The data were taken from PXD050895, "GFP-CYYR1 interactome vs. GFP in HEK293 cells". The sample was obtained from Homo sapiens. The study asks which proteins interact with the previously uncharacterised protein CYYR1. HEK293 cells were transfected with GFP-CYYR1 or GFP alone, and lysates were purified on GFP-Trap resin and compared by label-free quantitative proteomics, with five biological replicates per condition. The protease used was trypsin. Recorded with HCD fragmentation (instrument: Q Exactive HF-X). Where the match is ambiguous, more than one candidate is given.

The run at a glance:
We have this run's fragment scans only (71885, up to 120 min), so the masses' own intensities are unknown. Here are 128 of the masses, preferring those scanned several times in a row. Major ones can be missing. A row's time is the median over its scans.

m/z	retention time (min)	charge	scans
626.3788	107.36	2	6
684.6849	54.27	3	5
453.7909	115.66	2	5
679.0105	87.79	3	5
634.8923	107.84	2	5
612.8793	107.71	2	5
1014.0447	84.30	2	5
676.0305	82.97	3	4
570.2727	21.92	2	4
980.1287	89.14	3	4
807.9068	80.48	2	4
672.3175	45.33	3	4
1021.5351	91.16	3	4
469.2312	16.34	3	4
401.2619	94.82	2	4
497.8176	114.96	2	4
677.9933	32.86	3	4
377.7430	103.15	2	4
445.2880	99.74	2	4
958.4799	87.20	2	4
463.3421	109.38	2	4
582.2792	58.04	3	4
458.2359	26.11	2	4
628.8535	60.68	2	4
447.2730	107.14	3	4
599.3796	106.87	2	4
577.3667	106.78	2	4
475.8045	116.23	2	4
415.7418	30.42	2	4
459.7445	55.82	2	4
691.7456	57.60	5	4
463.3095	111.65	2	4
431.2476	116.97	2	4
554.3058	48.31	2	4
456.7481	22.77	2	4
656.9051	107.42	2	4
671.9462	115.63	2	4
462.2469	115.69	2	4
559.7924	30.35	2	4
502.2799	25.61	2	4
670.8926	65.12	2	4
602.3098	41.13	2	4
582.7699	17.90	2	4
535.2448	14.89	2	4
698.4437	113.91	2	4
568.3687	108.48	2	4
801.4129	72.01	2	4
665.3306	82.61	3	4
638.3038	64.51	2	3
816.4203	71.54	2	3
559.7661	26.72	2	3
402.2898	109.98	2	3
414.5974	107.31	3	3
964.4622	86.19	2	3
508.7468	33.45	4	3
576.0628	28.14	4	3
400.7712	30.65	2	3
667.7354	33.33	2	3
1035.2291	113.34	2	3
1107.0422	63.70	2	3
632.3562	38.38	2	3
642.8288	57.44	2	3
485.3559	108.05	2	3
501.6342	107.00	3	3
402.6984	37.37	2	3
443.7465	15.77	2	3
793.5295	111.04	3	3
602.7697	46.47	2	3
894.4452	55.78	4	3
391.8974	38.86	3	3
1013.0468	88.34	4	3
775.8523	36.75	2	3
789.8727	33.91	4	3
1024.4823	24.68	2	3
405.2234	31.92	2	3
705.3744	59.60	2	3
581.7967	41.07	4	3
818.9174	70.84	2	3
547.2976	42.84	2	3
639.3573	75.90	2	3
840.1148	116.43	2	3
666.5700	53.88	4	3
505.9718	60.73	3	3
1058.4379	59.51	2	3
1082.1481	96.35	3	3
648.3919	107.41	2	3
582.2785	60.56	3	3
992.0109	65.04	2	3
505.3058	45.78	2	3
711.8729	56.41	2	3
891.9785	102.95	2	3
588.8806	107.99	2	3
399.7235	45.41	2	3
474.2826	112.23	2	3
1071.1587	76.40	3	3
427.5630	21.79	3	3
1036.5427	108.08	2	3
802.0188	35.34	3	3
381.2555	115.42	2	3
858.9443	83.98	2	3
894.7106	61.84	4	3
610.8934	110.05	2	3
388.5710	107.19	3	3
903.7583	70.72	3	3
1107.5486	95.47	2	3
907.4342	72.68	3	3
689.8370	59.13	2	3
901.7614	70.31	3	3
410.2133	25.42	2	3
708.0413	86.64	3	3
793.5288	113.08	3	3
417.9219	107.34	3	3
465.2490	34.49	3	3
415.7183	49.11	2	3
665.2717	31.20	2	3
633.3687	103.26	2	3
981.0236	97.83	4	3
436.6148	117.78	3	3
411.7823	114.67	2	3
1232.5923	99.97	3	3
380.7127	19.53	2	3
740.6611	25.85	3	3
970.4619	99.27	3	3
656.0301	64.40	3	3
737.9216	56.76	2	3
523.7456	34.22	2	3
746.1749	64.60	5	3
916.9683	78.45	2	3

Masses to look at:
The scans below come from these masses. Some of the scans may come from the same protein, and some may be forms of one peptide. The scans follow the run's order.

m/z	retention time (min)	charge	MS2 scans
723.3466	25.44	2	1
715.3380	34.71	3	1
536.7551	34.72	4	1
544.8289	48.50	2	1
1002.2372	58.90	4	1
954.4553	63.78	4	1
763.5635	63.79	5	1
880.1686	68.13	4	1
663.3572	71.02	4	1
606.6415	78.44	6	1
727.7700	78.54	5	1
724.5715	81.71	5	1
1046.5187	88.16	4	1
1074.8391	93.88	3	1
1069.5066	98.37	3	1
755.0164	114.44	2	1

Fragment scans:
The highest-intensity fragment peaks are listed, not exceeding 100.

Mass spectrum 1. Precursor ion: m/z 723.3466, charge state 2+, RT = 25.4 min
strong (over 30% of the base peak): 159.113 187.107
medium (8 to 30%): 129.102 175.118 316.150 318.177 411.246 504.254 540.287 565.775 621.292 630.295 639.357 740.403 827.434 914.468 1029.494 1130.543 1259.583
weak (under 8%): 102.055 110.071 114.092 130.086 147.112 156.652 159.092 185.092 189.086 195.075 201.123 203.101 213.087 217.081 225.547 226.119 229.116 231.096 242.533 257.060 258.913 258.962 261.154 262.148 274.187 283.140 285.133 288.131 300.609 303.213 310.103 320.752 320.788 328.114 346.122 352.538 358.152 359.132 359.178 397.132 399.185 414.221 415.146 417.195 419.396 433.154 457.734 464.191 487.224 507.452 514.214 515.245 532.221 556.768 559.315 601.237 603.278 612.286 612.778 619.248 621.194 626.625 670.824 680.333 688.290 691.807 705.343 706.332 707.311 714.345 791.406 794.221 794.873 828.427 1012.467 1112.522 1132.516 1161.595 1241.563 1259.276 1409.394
Fragment assignments: {"175.12": "y1", "274.19": "y2", "411.25": "y3", "540.29": "y4", "639.36": "y5", "740.40": "y6", "827.43": "y7", "414.22": "y7^2", "914.47": "y8", "457.73": "y8^2", "1029.49": "y9", "515.25": "y9^2", "1130.54": "y10", "565.78": "y10^2", "1259.58": "y11", "630.30": "y11^2", "187.11": "b2", "316.15": "b3", "417.20": "b4", "532.22": "b5", "1012.47": "y9-17", "1112.52": "y10-18", "556.77": "y10-18^2", "1241.56": "y11-18", "621.29": "y11-18^2", "670.82": "y12-18^2", "399.19": "b4-18", "514.21": "b5-18", "159.11": "a2", "714.35": "precursor-18^2", "189.09": "internal ST", "201.12": "internal TV", "203.10": "internal ET-28", "213.09": "internal ET-18", "217.08": "internal TD", "229.12": "internal VE", "231.10": "internal ET", "328.11": "internal ETD-18", "346.12": "internal ETD", "433.15": "internal ETDS", "102.06": "Imm-E", "110.07": "Imm-H"}
Plausible peptides:
- SVETDSSTVEHVR	0.99
Source protein: Cytoplasmic FMR1-interacting protein 2 (CYFIP2, Q96F07)

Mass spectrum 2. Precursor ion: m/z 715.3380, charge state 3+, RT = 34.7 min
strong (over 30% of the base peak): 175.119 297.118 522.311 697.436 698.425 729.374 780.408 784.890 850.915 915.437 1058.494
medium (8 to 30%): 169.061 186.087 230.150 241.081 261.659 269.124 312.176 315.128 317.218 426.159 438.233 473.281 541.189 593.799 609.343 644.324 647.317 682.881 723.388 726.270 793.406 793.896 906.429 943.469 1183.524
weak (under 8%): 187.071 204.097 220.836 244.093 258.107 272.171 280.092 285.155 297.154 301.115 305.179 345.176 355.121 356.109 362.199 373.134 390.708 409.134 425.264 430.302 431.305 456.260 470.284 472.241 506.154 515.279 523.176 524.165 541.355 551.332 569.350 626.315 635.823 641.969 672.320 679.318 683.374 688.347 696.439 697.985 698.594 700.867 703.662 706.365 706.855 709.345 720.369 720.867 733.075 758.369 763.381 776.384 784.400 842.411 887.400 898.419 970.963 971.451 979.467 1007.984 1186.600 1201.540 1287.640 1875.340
Fragment assignments: {"175.12": "y1", "312.18": "y2", "425.26": "y3", "522.31": "y4", "261.66": "y4^2", "609.34": "y5", "305.18": "y5^2", "723.39": "y6", "362.20": "y6^2", "780.41": "y7", "390.71": "y7^2", "943.47": "y8", "472.24": "y8^2", "1058.49": "y9", "1186.60": "y10", "593.80": "y10^2", "1287.64": "y11", "644.32": "y11^2", "700.87": "y12^2", "729.37": "y13^2", "793.41": "y14^2", "850.92": "y15^2", "915.44": "y16^2", "979.47": "y17^2", "1007.98": "y18^2", "672.32": "y18^3", "187.07": "b2", "315.13": "b3", "1201.54": "b11", "706.37": "y6-17", "763.38": "y7-17", "720.37": "y13-18^2", "720.87": "y13-17^2", "784.40": "y14-18^2", "784.89": "y14-17^2", "842.41": "y15-17^2", "906.43": "y16-18^2", "970.96": "y17-17^2", "169.06": "b2-18", "297.12": "b3-18", "426.16": "b4-18", "541.19": "b5-18", "726.27": "b7-18", "1183.52": "b11-18", "709.35": "precursor-18^3", "186.09": "internal GQ", "230.15": "internal TK", "244.09": "internal DQ", "258.11": "internal QE", "301.12": "internal DQG", "345.18": "internal TKD", "355.12": "internal QED-18", "373.13": "internal QED"}
Plausible peptides:
- EGQEDQGLTKDYGNSPLHR	0.99
Source protein: Polypyrimidine tract-binding protein 1 (PTBP1, P26599)

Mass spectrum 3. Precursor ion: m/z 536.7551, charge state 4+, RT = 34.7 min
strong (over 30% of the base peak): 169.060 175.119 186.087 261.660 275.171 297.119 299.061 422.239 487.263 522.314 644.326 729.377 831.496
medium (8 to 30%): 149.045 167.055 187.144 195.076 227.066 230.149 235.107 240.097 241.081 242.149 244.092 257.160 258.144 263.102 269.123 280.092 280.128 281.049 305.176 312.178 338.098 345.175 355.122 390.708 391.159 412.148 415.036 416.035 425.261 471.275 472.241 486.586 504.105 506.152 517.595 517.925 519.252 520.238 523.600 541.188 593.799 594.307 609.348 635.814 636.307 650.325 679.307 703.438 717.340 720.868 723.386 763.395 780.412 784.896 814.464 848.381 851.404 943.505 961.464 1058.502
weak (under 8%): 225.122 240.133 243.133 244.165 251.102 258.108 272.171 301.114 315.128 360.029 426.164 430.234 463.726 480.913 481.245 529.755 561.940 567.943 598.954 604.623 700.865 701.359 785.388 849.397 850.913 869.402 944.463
The same neutral mass as scan 2, in a different charge state and at about the same time. Shared peaks include that scan's y7^2, y8^2, y9, y10^2, y11^2, y12^2, y13^2 and y15^2.
Fragment assignments: {"175.12": "y1", "312.18": "y2", "425.26": "y3", "522.31": "y4", "261.66": "y4^2", "609.35": "y5", "305.18": "y5^2", "723.39": "y6", "780.41": "y7", "390.71": "y7^2", "472.24": "y8^2", "1058.50": "y9", "529.76": "y9^2", "593.80": "y10^2", "644.33": "y11^2", "700.87": "y12^2", "729.38": "y13^2", "486.59": "y13^3", "850.91": "y15^2", "315.13": "b3", "463.73": "y8-17^2", "635.81": "y11-17^2", "720.87": "y13-17^2", "784.90": "y14-17^2", "169.06": "b2-18", "297.12": "b3-18", "426.16": "b4-18", "541.19": "b5-18", "301.11": "internal DQG", "345.18": "internal TKD"}
Plausible peptides:
- EGQEDQGLTKDYGNSPLHR	0.99
Source protein: Polypyrimidine tract-binding protein 1 (PTBP1, P26599)

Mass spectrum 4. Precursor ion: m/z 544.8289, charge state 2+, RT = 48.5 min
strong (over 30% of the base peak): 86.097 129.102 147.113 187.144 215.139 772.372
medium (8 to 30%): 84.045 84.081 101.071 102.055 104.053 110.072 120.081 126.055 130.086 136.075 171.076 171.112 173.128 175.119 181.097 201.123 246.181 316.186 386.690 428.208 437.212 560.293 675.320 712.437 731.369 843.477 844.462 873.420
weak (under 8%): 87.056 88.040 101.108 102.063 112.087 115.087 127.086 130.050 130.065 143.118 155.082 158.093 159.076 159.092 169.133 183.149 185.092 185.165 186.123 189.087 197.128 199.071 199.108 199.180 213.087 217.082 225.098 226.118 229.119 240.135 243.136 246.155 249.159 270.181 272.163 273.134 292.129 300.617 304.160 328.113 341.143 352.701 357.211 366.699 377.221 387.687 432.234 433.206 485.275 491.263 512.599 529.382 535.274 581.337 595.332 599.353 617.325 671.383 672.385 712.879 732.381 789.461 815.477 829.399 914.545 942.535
Fragment assignments: {"147.11": "y1", "246.18": "y2", "377.22": "y3", "599.35": "b5", "712.44": "b6", "843.48": "b7", "942.54": "b8", "129.10": "y1-18", "130.09": "y1-17", "914.55": "y8-18", "581.34": "b5-18", "815.48": "a7", "84.05": "Imm-E-18", "84.08": "Imm-K-17", "86.10": "Imm-L/I", "101.11": "Imm-K", "102.06": "Imm-E", "104.05": "Imm-M", "112.09": "Imm-R-17"}
Plausible peptides:
- REILSLMVK	0.95
Source protein: TNF receptor-associated factor 6 (TRAF6, Q9Y4K3)

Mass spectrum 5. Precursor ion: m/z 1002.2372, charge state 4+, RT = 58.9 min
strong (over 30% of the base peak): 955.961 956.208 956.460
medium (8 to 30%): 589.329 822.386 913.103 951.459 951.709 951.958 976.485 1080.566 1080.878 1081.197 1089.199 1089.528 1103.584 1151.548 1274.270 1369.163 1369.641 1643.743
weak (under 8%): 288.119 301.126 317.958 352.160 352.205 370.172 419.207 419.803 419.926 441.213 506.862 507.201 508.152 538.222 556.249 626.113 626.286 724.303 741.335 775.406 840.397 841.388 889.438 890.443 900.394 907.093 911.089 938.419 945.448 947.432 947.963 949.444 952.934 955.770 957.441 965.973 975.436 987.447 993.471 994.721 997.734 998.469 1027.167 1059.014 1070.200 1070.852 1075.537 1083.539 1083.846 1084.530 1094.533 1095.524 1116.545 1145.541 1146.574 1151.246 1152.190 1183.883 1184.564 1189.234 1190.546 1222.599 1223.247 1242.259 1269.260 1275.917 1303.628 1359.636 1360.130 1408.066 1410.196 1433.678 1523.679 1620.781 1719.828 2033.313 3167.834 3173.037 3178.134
Fragment assignments: {"589.33": "y7", "775.41": "y8", "889.44": "y9", "976.49": "y10", "1075.54": "y11", "1303.63": "y13", "822.39": "y16^2", "1369.16": "y26^2", "913.10": "y26^3", "1027.17": "y29^3", "1070.20": "y30^3", "1089.20": "y31^3", "1151.25": "y32^3", "1189.23": "y33^3", "1274.27": "y36^3", "955.96": "y36^4", "441.21": "b5", "741.34": "b7", "956.46": "y19-18^2", "1360.13": "y26-18^2", "538.22": "b6-17", "724.30": "b7-17", "997.73": "precursor-18^4", "288.12": "internal GET", "301.13": "internal WGG", "370.17": "internal NPGT", "556.25": "internal PGTNW", "956.21": "y36^4 13C", "1089.53": "y31^3 13C"}
Plausible peptides:
- ANPGTNWGETLKPGPQQNWASKPQDNNVSNWGGAASVK	0.90
Source protein: Trinucleotide repeat-containing gene 6C protein (TNRC6C, Q9HCJ0)

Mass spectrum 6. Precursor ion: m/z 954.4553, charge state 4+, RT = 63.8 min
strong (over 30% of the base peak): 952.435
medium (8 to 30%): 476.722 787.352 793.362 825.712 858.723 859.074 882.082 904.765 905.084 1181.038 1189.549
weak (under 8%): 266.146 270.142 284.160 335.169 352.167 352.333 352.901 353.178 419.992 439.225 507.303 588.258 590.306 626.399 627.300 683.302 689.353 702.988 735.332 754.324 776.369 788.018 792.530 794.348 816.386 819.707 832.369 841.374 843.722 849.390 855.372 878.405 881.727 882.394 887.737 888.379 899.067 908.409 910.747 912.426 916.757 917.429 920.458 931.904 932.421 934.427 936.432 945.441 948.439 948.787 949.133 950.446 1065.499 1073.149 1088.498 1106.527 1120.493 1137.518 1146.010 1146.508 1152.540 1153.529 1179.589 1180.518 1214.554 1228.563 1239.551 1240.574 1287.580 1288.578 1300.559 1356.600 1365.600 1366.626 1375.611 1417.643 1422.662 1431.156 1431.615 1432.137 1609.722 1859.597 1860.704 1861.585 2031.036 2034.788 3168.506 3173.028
Fragment assignments: {"439.23": "y3", "683.30": "y5", "754.32": "y6", "855.37": "y7", "952.44": "y8", "476.72": "y8^2", "1065.50": "y9", "1152.54": "y10", "1239.55": "y11", "588.26": "b6", "735.33": "b7", "1088.50": "b21^2", "1146.01": "b22^2", "1189.55": "b23^2", "793.36": "b23^3", "825.71": "b24^3", "1287.58": "b25^2", "858.72": "b25^3", "887.74": "b26^3", "916.76": "b27^3", "1431.16": "b28^2", "934.43": "y8-18", "932.42": "b18-17^2", "1137.52": "b22-17^2", "1180.52": "b23-18^2", "1181.04": "b23-17^2", "1365.60": "b27-18^2", "1422.66": "b28-17^2", "266.15": "internal SPV-18", "270.14": "internal PTA", "284.16": "internal SPV", "1146.51": "b22^2 13C"}
Plausible peptides:
- KEAGSDFGPETSPVLHLDHSADSPVSSLPTAEDTYR with an M+2 precursor	0.90
Source protein: Protein TANC1 (TANC1, Q9C0D5)

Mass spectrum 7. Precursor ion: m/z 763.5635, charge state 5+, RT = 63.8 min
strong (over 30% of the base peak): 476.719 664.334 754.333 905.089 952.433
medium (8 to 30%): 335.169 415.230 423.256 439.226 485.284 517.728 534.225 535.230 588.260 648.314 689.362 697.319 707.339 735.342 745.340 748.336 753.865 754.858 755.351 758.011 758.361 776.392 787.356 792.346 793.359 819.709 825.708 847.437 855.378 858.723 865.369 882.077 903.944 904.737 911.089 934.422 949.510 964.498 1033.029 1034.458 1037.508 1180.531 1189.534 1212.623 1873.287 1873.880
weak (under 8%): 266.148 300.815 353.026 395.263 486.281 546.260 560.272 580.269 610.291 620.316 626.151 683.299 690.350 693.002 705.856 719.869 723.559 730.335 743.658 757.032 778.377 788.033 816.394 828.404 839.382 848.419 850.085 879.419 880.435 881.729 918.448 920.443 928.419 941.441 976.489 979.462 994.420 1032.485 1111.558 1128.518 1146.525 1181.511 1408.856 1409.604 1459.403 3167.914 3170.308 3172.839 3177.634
Fragment assignments: {"439.23": "y3", "683.30": "y5", "754.33": "y6", "855.38": "y7", "952.43": "y8", "476.72": "y8^2", "588.26": "b6", "735.34": "b7", "792.35": "b8", "758.36": "b15^2", "1189.53": "b23^2", "793.36": "b23^3", "825.71": "b24^3", "858.72": "b25^3", "934.42": "y8-18", "1180.53": "b23-18^2"}
Plausible peptides:
- KEAGSDFGPETSPVLHLDHSADSPVSSLPTAEDTYR with an M+1 precursor	0.90
Source protein: Protein TANC1 (TANC1, Q9C0D5)

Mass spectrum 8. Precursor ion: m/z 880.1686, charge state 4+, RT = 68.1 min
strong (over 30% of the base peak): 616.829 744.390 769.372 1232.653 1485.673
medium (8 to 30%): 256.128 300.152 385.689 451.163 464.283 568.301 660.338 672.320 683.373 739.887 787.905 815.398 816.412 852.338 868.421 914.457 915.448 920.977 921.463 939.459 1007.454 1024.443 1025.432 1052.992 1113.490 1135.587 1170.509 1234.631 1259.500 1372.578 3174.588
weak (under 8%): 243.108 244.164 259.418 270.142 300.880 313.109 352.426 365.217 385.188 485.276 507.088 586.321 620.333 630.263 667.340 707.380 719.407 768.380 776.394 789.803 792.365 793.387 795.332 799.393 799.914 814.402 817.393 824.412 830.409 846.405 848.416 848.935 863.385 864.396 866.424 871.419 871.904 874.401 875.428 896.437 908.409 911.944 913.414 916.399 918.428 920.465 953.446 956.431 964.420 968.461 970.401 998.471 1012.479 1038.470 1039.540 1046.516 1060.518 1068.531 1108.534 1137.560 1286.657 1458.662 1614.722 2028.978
Fragment assignments: {"672.32": "y5", "769.37": "y6", "385.19": "y6^2", "1135.59": "y10", "568.30": "y10^2", "1232.65": "y11", "616.83": "y11^2", "660.34": "y12^2", "744.39": "y14^2", "787.91": "y15^2", "846.41": "y23^3", "1259.50": "b11", "630.26": "b11^2", "1372.58": "b12", "1485.67": "b13", "864.40": "b15^2", "921.46": "y8-18", "270.14": "b3-18", "964.42": "b9-17", "1007.45": "b18-17^2", "243.11": "internal QN", "256.13": "internal SPA", "365.22": "internal PPVA", "464.28": "internal PPVAV"}
Plausible peptides:
- SSIDDSYGRYDLIQNSESPASPPVAVPHSWSR	0.90
Source protein: Trinucleotide repeat-containing gene 6C protein (TNRC6C, Q9HCJ0)

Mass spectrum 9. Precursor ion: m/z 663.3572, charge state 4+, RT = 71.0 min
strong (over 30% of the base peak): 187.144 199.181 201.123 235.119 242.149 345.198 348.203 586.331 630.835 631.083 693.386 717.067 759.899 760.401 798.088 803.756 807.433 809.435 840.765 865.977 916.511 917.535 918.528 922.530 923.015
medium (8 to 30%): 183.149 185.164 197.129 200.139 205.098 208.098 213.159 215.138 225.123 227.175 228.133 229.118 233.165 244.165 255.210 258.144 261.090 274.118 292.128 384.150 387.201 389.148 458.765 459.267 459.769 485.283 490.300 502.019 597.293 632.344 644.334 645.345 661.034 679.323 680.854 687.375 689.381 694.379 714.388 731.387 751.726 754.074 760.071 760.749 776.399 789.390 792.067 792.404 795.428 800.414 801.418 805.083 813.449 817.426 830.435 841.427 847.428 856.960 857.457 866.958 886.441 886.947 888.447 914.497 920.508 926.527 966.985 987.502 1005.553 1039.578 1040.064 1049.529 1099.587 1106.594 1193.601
Fragment assignments: {"689.38": "y5", "345.20": "y5^2", "632.34": "y10^2", "680.85": "y11^2", "731.39": "y12^2", "759.90": "y13^2", "809.44": "y14^2", "865.98": "y15^2", "922.53": "y16^2", "661.03": "y17^3", "1039.58": "y18^2", "693.39": "y18^3", "717.07": "y19^3", "760.07": "y20^3", "803.76": "y21^3", "242.15": "b2", "694.38": "b13^2", "856.96": "y15-18^2", "857.46": "y15-17^2", "225.12": "b2-17", "258.14": "internal VGT", "348.20": "internal PHI", "389.15": "internal QME", "760.40": "y20^3 13C"}
Plausible peptides:
- LQMEAPHIIVGTPGRVFDMLNRR	0.99
Source protein: Eukaryotic initiation factor 4A-I (EIF4A1, P60842)

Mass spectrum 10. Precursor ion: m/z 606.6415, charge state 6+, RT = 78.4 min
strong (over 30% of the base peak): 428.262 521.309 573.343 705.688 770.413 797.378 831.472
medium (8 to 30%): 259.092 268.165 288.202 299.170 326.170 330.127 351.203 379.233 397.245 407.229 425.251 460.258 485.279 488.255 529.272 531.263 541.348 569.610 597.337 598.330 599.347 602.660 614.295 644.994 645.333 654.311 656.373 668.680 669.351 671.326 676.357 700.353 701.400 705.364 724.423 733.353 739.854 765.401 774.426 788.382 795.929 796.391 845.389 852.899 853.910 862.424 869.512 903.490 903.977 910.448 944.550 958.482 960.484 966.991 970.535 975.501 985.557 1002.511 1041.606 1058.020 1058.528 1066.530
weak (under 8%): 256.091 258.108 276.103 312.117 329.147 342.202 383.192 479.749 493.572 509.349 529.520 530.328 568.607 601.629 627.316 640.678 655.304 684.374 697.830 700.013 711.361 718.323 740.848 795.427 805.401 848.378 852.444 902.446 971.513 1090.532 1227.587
Fragment assignments: {"288.20": "y2", "676.36": "y5", "805.40": "y6", "862.42": "y7", "975.50": "y8", "488.26": "y8^2", "1090.53": "y9", "1227.59": "y10", "614.30": "y10^2", "671.33": "y11^2", "739.85": "y12^2", "493.57": "y12^3", "796.39": "y13^2", "531.26": "y13^3", "853.91": "y14^2", "569.61": "y14^3", "910.45": "y15^2", "966.99": "y16^2", "644.99": "y16^3", "1002.51": "y17^2", "668.68": "y17^3", "1066.53": "y18^2", "711.36": "y18^3", "460.26": "b4", "573.34": "b5", "701.40": "b6", "351.20": "b6^2", "765.40": "b21^3", "788.38": "y6-17", "845.39": "y7-17", "1058.02": "y18-17^2", "684.37": "b6-17", "342.20": "b6-18^2", "958.48": "b9-18", "479.75": "b9-18^2", "1058.53": "b10-17", "529.27": "b10-18^2", "276.10": "internal MGS", "299.17": "internal AVQ", "312.12": "internal EEA-18", "330.13": "internal EEA", "645.33": "y16^3 13C"}
Plausible peptides:
- KM(+15.99)ALIQMGSVEEAVQALIDLHNHDLGENHHLR	0.99
Source protein: Polypyrimidine tract-binding protein 1 (PTBP1, P26599)

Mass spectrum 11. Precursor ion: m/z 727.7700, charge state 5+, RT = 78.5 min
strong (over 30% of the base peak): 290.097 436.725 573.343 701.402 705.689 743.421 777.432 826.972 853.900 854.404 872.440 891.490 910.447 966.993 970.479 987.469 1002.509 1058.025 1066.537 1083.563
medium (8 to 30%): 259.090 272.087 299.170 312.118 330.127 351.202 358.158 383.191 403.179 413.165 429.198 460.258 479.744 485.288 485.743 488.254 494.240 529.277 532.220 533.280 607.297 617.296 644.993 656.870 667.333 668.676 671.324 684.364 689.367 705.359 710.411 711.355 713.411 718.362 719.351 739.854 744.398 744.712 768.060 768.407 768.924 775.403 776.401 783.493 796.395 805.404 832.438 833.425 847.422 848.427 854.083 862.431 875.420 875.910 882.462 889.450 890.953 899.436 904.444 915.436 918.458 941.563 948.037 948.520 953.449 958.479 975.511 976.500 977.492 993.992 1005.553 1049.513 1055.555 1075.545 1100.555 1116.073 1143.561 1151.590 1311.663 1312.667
The same neutral mass as scan 10, in a different charge state and at about the same time. Shared peaks include that scan's y14^2, y15^2, y16^2, y16^3, y17^2, y17^3, y18^2 and y18^3.
Fragment assignments: {"805.40": "y6", "862.43": "y7", "975.51": "y8", "488.25": "y8^2", "671.32": "y11^2", "739.85": "y12^2", "796.40": "y13^2", "853.90": "y14^2", "910.45": "y15^2", "607.30": "y15^3", "966.99": "y16^2", "644.99": "y16^3", "1002.51": "y17^2", "668.68": "y17^3", "1066.54": "y18^2", "711.36": "y18^3", "1116.07": "y19^2", "744.40": "y19^3", "1151.59": "y20^2", "768.06": "y20^3", "854.08": "y22^3", "460.26": "b4", "573.34": "b5", "701.40": "b6", "351.20": "b6^2", "832.44": "b7", "889.45": "b8", "976.50": "b9", "1075.55": "b10", "667.33": "b12^2", "993.99": "y17-17^2", "1058.03": "y18-17^2", "684.36": "b6-17", "872.44": "b8-17", "436.73": "b8-17^2", "958.48": "b9-18", "479.74": "b9-18^2", "529.28": "b10-18^2", "259.09": "internal EE", "299.17": "internal AVQ", "312.12": "internal EEA-18", "330.13": "internal EEA", "358.16": "internal VEE", "429.20": "internal VEEA", "854.40": "y14^2 13C"}
Plausible peptides:
- KM(+15.99)ALIQMGSVEEAVQALIDLHNHDLGENHHLR	0.99
Source protein: Polypyrimidine tract-binding protein 1 (PTBP1, P26599)
Probable second peptide in the scan: SSDLEVQLDVNLKPLPFNR (3+, m/z 728.73): b3 290.10, b4 403.18, b5 532.22, y4 533.28, y6 743.42

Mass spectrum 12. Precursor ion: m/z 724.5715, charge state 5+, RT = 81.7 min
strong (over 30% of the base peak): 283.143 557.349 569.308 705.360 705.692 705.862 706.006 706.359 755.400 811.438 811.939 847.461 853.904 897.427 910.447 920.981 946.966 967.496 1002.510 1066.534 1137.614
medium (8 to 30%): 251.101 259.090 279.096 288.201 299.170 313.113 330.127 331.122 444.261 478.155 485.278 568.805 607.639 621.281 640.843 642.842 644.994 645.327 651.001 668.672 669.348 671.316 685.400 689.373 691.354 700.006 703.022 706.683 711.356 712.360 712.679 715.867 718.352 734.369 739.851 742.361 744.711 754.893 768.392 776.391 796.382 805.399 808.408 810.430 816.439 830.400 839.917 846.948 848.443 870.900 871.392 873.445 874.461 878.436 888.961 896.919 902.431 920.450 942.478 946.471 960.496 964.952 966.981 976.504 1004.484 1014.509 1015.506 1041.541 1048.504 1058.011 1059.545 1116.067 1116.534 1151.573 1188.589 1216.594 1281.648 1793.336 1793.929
Relative to scan 10, this peptide measures about 15.98 Da lighter. The peaks in common include scan 10's y14^2, y15^2, y16^2, y16^3, y17^2, y17^3, y18^2 and y18^3. Shifted by that mass: scan 10's b5 to 557.35, b6 to 685.40.
Fragment assignments: {"288.20": "y2", "805.40": "y6", "671.32": "y11^2", "739.85": "y12^2", "796.38": "y13^2", "853.90": "y14^2", "910.45": "y15^2", "966.98": "y16^2", "644.99": "y16^3", "1002.51": "y17^2", "668.67": "y17^3", "1066.53": "y18^2", "711.36": "y18^3", "1116.07": "y19^2", "1151.57": "y20^2", "444.26": "b4", "557.35": "b5", "685.40": "b6", "816.44": "b7", "873.45": "b8", "960.50": "b9", "1059.55": "b10", "1188.59": "b11", "808.41": "b15^2", "1014.51": "b19^2", "1058.01": "y18-17^2", "942.48": "b9-18", "1041.54": "b10-18", "299.17": "internal AVQ", "330.13": "internal EEA", "645.33": "y16^3 13C"}
Plausible peptides:
- KMALIQMGSVEEAVQALIDLHNHDLGENHHLR	0.99
Source protein: Polypyrimidine tract-binding protein 1 (PTBP1, P26599)

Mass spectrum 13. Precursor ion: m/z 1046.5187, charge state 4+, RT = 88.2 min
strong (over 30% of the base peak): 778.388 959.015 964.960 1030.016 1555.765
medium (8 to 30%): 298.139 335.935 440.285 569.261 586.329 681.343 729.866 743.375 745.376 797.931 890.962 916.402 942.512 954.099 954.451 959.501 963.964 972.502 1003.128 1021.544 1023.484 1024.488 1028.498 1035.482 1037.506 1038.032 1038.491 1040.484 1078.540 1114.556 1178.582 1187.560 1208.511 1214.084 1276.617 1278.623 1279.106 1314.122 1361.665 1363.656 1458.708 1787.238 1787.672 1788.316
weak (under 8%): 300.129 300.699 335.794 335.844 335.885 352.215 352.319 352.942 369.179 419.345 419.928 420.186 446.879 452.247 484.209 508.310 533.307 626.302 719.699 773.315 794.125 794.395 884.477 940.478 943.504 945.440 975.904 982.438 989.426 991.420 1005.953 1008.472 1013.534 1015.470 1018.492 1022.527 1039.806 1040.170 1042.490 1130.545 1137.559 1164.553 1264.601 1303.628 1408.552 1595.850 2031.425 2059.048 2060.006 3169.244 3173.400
Fragment assignments: {"745.38": "y6", "1023.48": "y8", "1264.60": "y10", "1361.67": "y11", "681.34": "y11^2", "1458.71": "y12", "729.87": "y12^2", "1555.77": "y13", "778.39": "y13^2", "884.48": "b8", "1021.54": "b9", "797.93": "b14^2", "890.96": "b15^2", "972.50": "b16^2", "2059.05": "b17", "1030.02": "b17^2", "1078.54": "b18^2", "1178.58": "b20^2", "1214.08": "b21^2", "1278.62": "b22^2", "1314.12": "b23^2", "298.14": "internal PAE", "533.31": "internal PPPQI", "1024.49": "y8 13C"}
Plausible peptides:
- ISVDEALRHPYITVWYDPAEAEAPPPQIYDAQLEER with an M+1 precursor	0.90
Source protein: Mitogen-activated protein kinase 9 (MAPK9, P45984)

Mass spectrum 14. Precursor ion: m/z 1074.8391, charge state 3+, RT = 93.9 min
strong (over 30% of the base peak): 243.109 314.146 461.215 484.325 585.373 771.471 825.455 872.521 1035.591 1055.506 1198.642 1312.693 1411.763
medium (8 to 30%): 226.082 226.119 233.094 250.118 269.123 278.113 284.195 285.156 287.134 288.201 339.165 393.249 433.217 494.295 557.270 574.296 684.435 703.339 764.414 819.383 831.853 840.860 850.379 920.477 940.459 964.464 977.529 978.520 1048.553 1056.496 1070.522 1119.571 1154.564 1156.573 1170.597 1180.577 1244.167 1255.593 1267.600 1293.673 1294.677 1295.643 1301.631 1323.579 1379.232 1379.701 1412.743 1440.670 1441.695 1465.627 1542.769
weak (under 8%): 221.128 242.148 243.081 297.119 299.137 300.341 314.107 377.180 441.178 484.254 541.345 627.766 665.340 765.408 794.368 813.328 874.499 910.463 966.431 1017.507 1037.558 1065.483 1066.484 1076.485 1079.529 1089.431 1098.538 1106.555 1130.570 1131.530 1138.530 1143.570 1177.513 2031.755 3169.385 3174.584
Fragment assignments: {"288.20": "y2", "484.33": "y4", "585.37": "y5", "684.44": "y6", "771.47": "y7", "872.52": "y8", "1035.59": "y9", "1198.64": "y10", "1312.69": "y11", "1411.76": "y12", "1079.53": "y19^2", "243.11": "b2", "314.15": "b3", "461.22": "b4", "574.30": "b5", "703.34": "b6", "850.38": "b7", "1065.48": "b9", "1465.63": "b13", "1294.68": "y11-18", "1070.52": "y19-18^2", "226.08": "b2-17", "297.12": "b3-17", "557.27": "b5-17", "433.22": "a4", "233.09": "internal TM", "250.12": "internal NY-28", "269.12": "internal ANT-18", "278.11": "internal NY", "287.13": "internal ANT", "377.18": "internal VNY", "441.18": "internal NYY", "1066.48": "b9 13C"}
Plausible peptides:
- NQAFIEM(+15.99)NTEEAANTMVNYYTSVTPVLR	0.99
Source protein: Polypyrimidine tract-binding protein 1 (PTBP1, P26599)

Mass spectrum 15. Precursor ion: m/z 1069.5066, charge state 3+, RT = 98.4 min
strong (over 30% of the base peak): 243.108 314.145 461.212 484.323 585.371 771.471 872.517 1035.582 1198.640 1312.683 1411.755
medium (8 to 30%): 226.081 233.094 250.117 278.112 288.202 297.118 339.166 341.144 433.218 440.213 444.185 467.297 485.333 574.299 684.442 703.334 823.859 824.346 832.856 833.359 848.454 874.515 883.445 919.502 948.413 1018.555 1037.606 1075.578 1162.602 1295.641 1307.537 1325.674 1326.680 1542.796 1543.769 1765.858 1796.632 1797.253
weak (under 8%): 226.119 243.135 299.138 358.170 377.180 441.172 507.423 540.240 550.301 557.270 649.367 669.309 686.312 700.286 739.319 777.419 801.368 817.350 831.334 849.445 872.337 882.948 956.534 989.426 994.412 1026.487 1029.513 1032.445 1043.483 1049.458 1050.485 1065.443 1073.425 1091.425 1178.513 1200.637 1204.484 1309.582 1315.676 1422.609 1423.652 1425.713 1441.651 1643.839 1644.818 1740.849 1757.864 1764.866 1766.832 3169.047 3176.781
Against scan 14, this peptide measures about 16.00 Da lighter. Shared peaks include that scan's y5, y6, y7, y8, y9, y10, y11 and y12.
Fragment assignments: {"288.20": "y2", "484.32": "y4", "585.37": "y5", "684.44": "y6", "771.47": "y7", "872.52": "y8", "1035.58": "y9", "1198.64": "y10", "1312.68": "y11", "1411.76": "y12", "1542.80": "y13", "1643.84": "y14", "1757.86": "y15", "243.11": "b2", "314.15": "b3", "461.21": "b4", "574.30": "b5", "703.33": "b6", "948.41": "b8", "1049.46": "b9", "1178.51": "b10", "467.30": "y4-17", "1018.56": "y9-17", "1740.85": "y15-17", "226.08": "b2-17", "297.12": "b3-17", "444.19": "b4-17", "557.27": "b5-17", "686.31": "b6-17", "817.35": "b7-17", "1032.45": "b9-17", "433.22": "a4", "233.09": "internal TM", "243.14": "internal IE", "250.12": "internal NY-28", "278.11": "internal NY", "358.17": "internal AANT", "377.18": "internal VNY", "441.17": "internal NYY", "540.24": "internal VNYY"}
Plausible peptides:
- NQAFIEMNTEEAANTMVNYYTSVTPVLR	0.99
Source protein: Polypyrimidine tract-binding protein 1 (PTBP1, P26599)

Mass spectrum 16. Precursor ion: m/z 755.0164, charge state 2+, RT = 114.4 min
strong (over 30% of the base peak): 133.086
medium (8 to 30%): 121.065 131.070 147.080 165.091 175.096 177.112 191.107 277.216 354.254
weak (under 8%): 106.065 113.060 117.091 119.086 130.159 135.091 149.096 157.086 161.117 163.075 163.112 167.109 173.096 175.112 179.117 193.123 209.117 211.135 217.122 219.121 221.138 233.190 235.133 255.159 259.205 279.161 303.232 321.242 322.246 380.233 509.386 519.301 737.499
Fragment assignments: nothing assigned
Plausible peptides: unassigned

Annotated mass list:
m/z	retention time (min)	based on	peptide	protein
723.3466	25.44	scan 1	SVETDSSTVEHVR	CYFIP2
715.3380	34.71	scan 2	EGQEDQGLTKDYGNSPLHR	PTBP1
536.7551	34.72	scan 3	EGQEDQGLTKDYGNSPLHR	PTBP1
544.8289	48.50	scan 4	REILSLMVK	TRAF6
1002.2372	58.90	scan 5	ANPGTNWGETLKPGPQQNWASKPQDNNVSNWGGAASVK	TNRC6C
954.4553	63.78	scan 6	KEAGSDFGPETSPVLHLDHSADSPVSSLPTAEDTYR with an M+2 precursor	TANC1
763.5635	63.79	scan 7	KEAGSDFGPETSPVLHLDHSADSPVSSLPTAEDTYR with an M+1 precursor	TANC1
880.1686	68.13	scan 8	SSIDDSYGRYDLIQNSESPASPPVAVPHSWSR	TNRC6C
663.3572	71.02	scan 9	LQMEAPHIIVGTPGRVFDMLNRR	EIF4A1
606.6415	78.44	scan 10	KM(+15.99)ALIQMGSVEEAVQALIDLHNHDLGENHHLR	PTBP1
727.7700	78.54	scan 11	KM(+15.99)ALIQMGSVEEAVQALIDLHNHDLGENHHLR	PTBP1
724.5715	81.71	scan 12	KMALIQMGSVEEAVQALIDLHNHDLGENHHLR	PTBP1
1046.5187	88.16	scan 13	ISVDEALRHPYITVWYDPAEAEAPPPQIYDAQLEER with an M+1 precursor	MAPK9
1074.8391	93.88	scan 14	NQAFIEM(+15.99)NTEEAANTMVNYYTSVTPVLR	PTBP1
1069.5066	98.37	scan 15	NQAFIEMNTEEAANTMVNYYTSVTPVLR	PTBP1
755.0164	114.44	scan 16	unknown	-

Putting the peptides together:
- Scans 2, 3, 10, 11, 12, 14 and 15: 3 peptides of Polypyrimidine tract-binding protein 1 (PTBP1, P26599). These scans cover residues 95-122, 445-463 and 518-549 of its 557 residues.
- Scans 5 and 8: 2 peptides of Trinucleotide repeat-containing gene 6C protein (TNRC6C, Q9HCJ0). These scans cover residues 859-896 and 1545-1576 of its 1936 residues.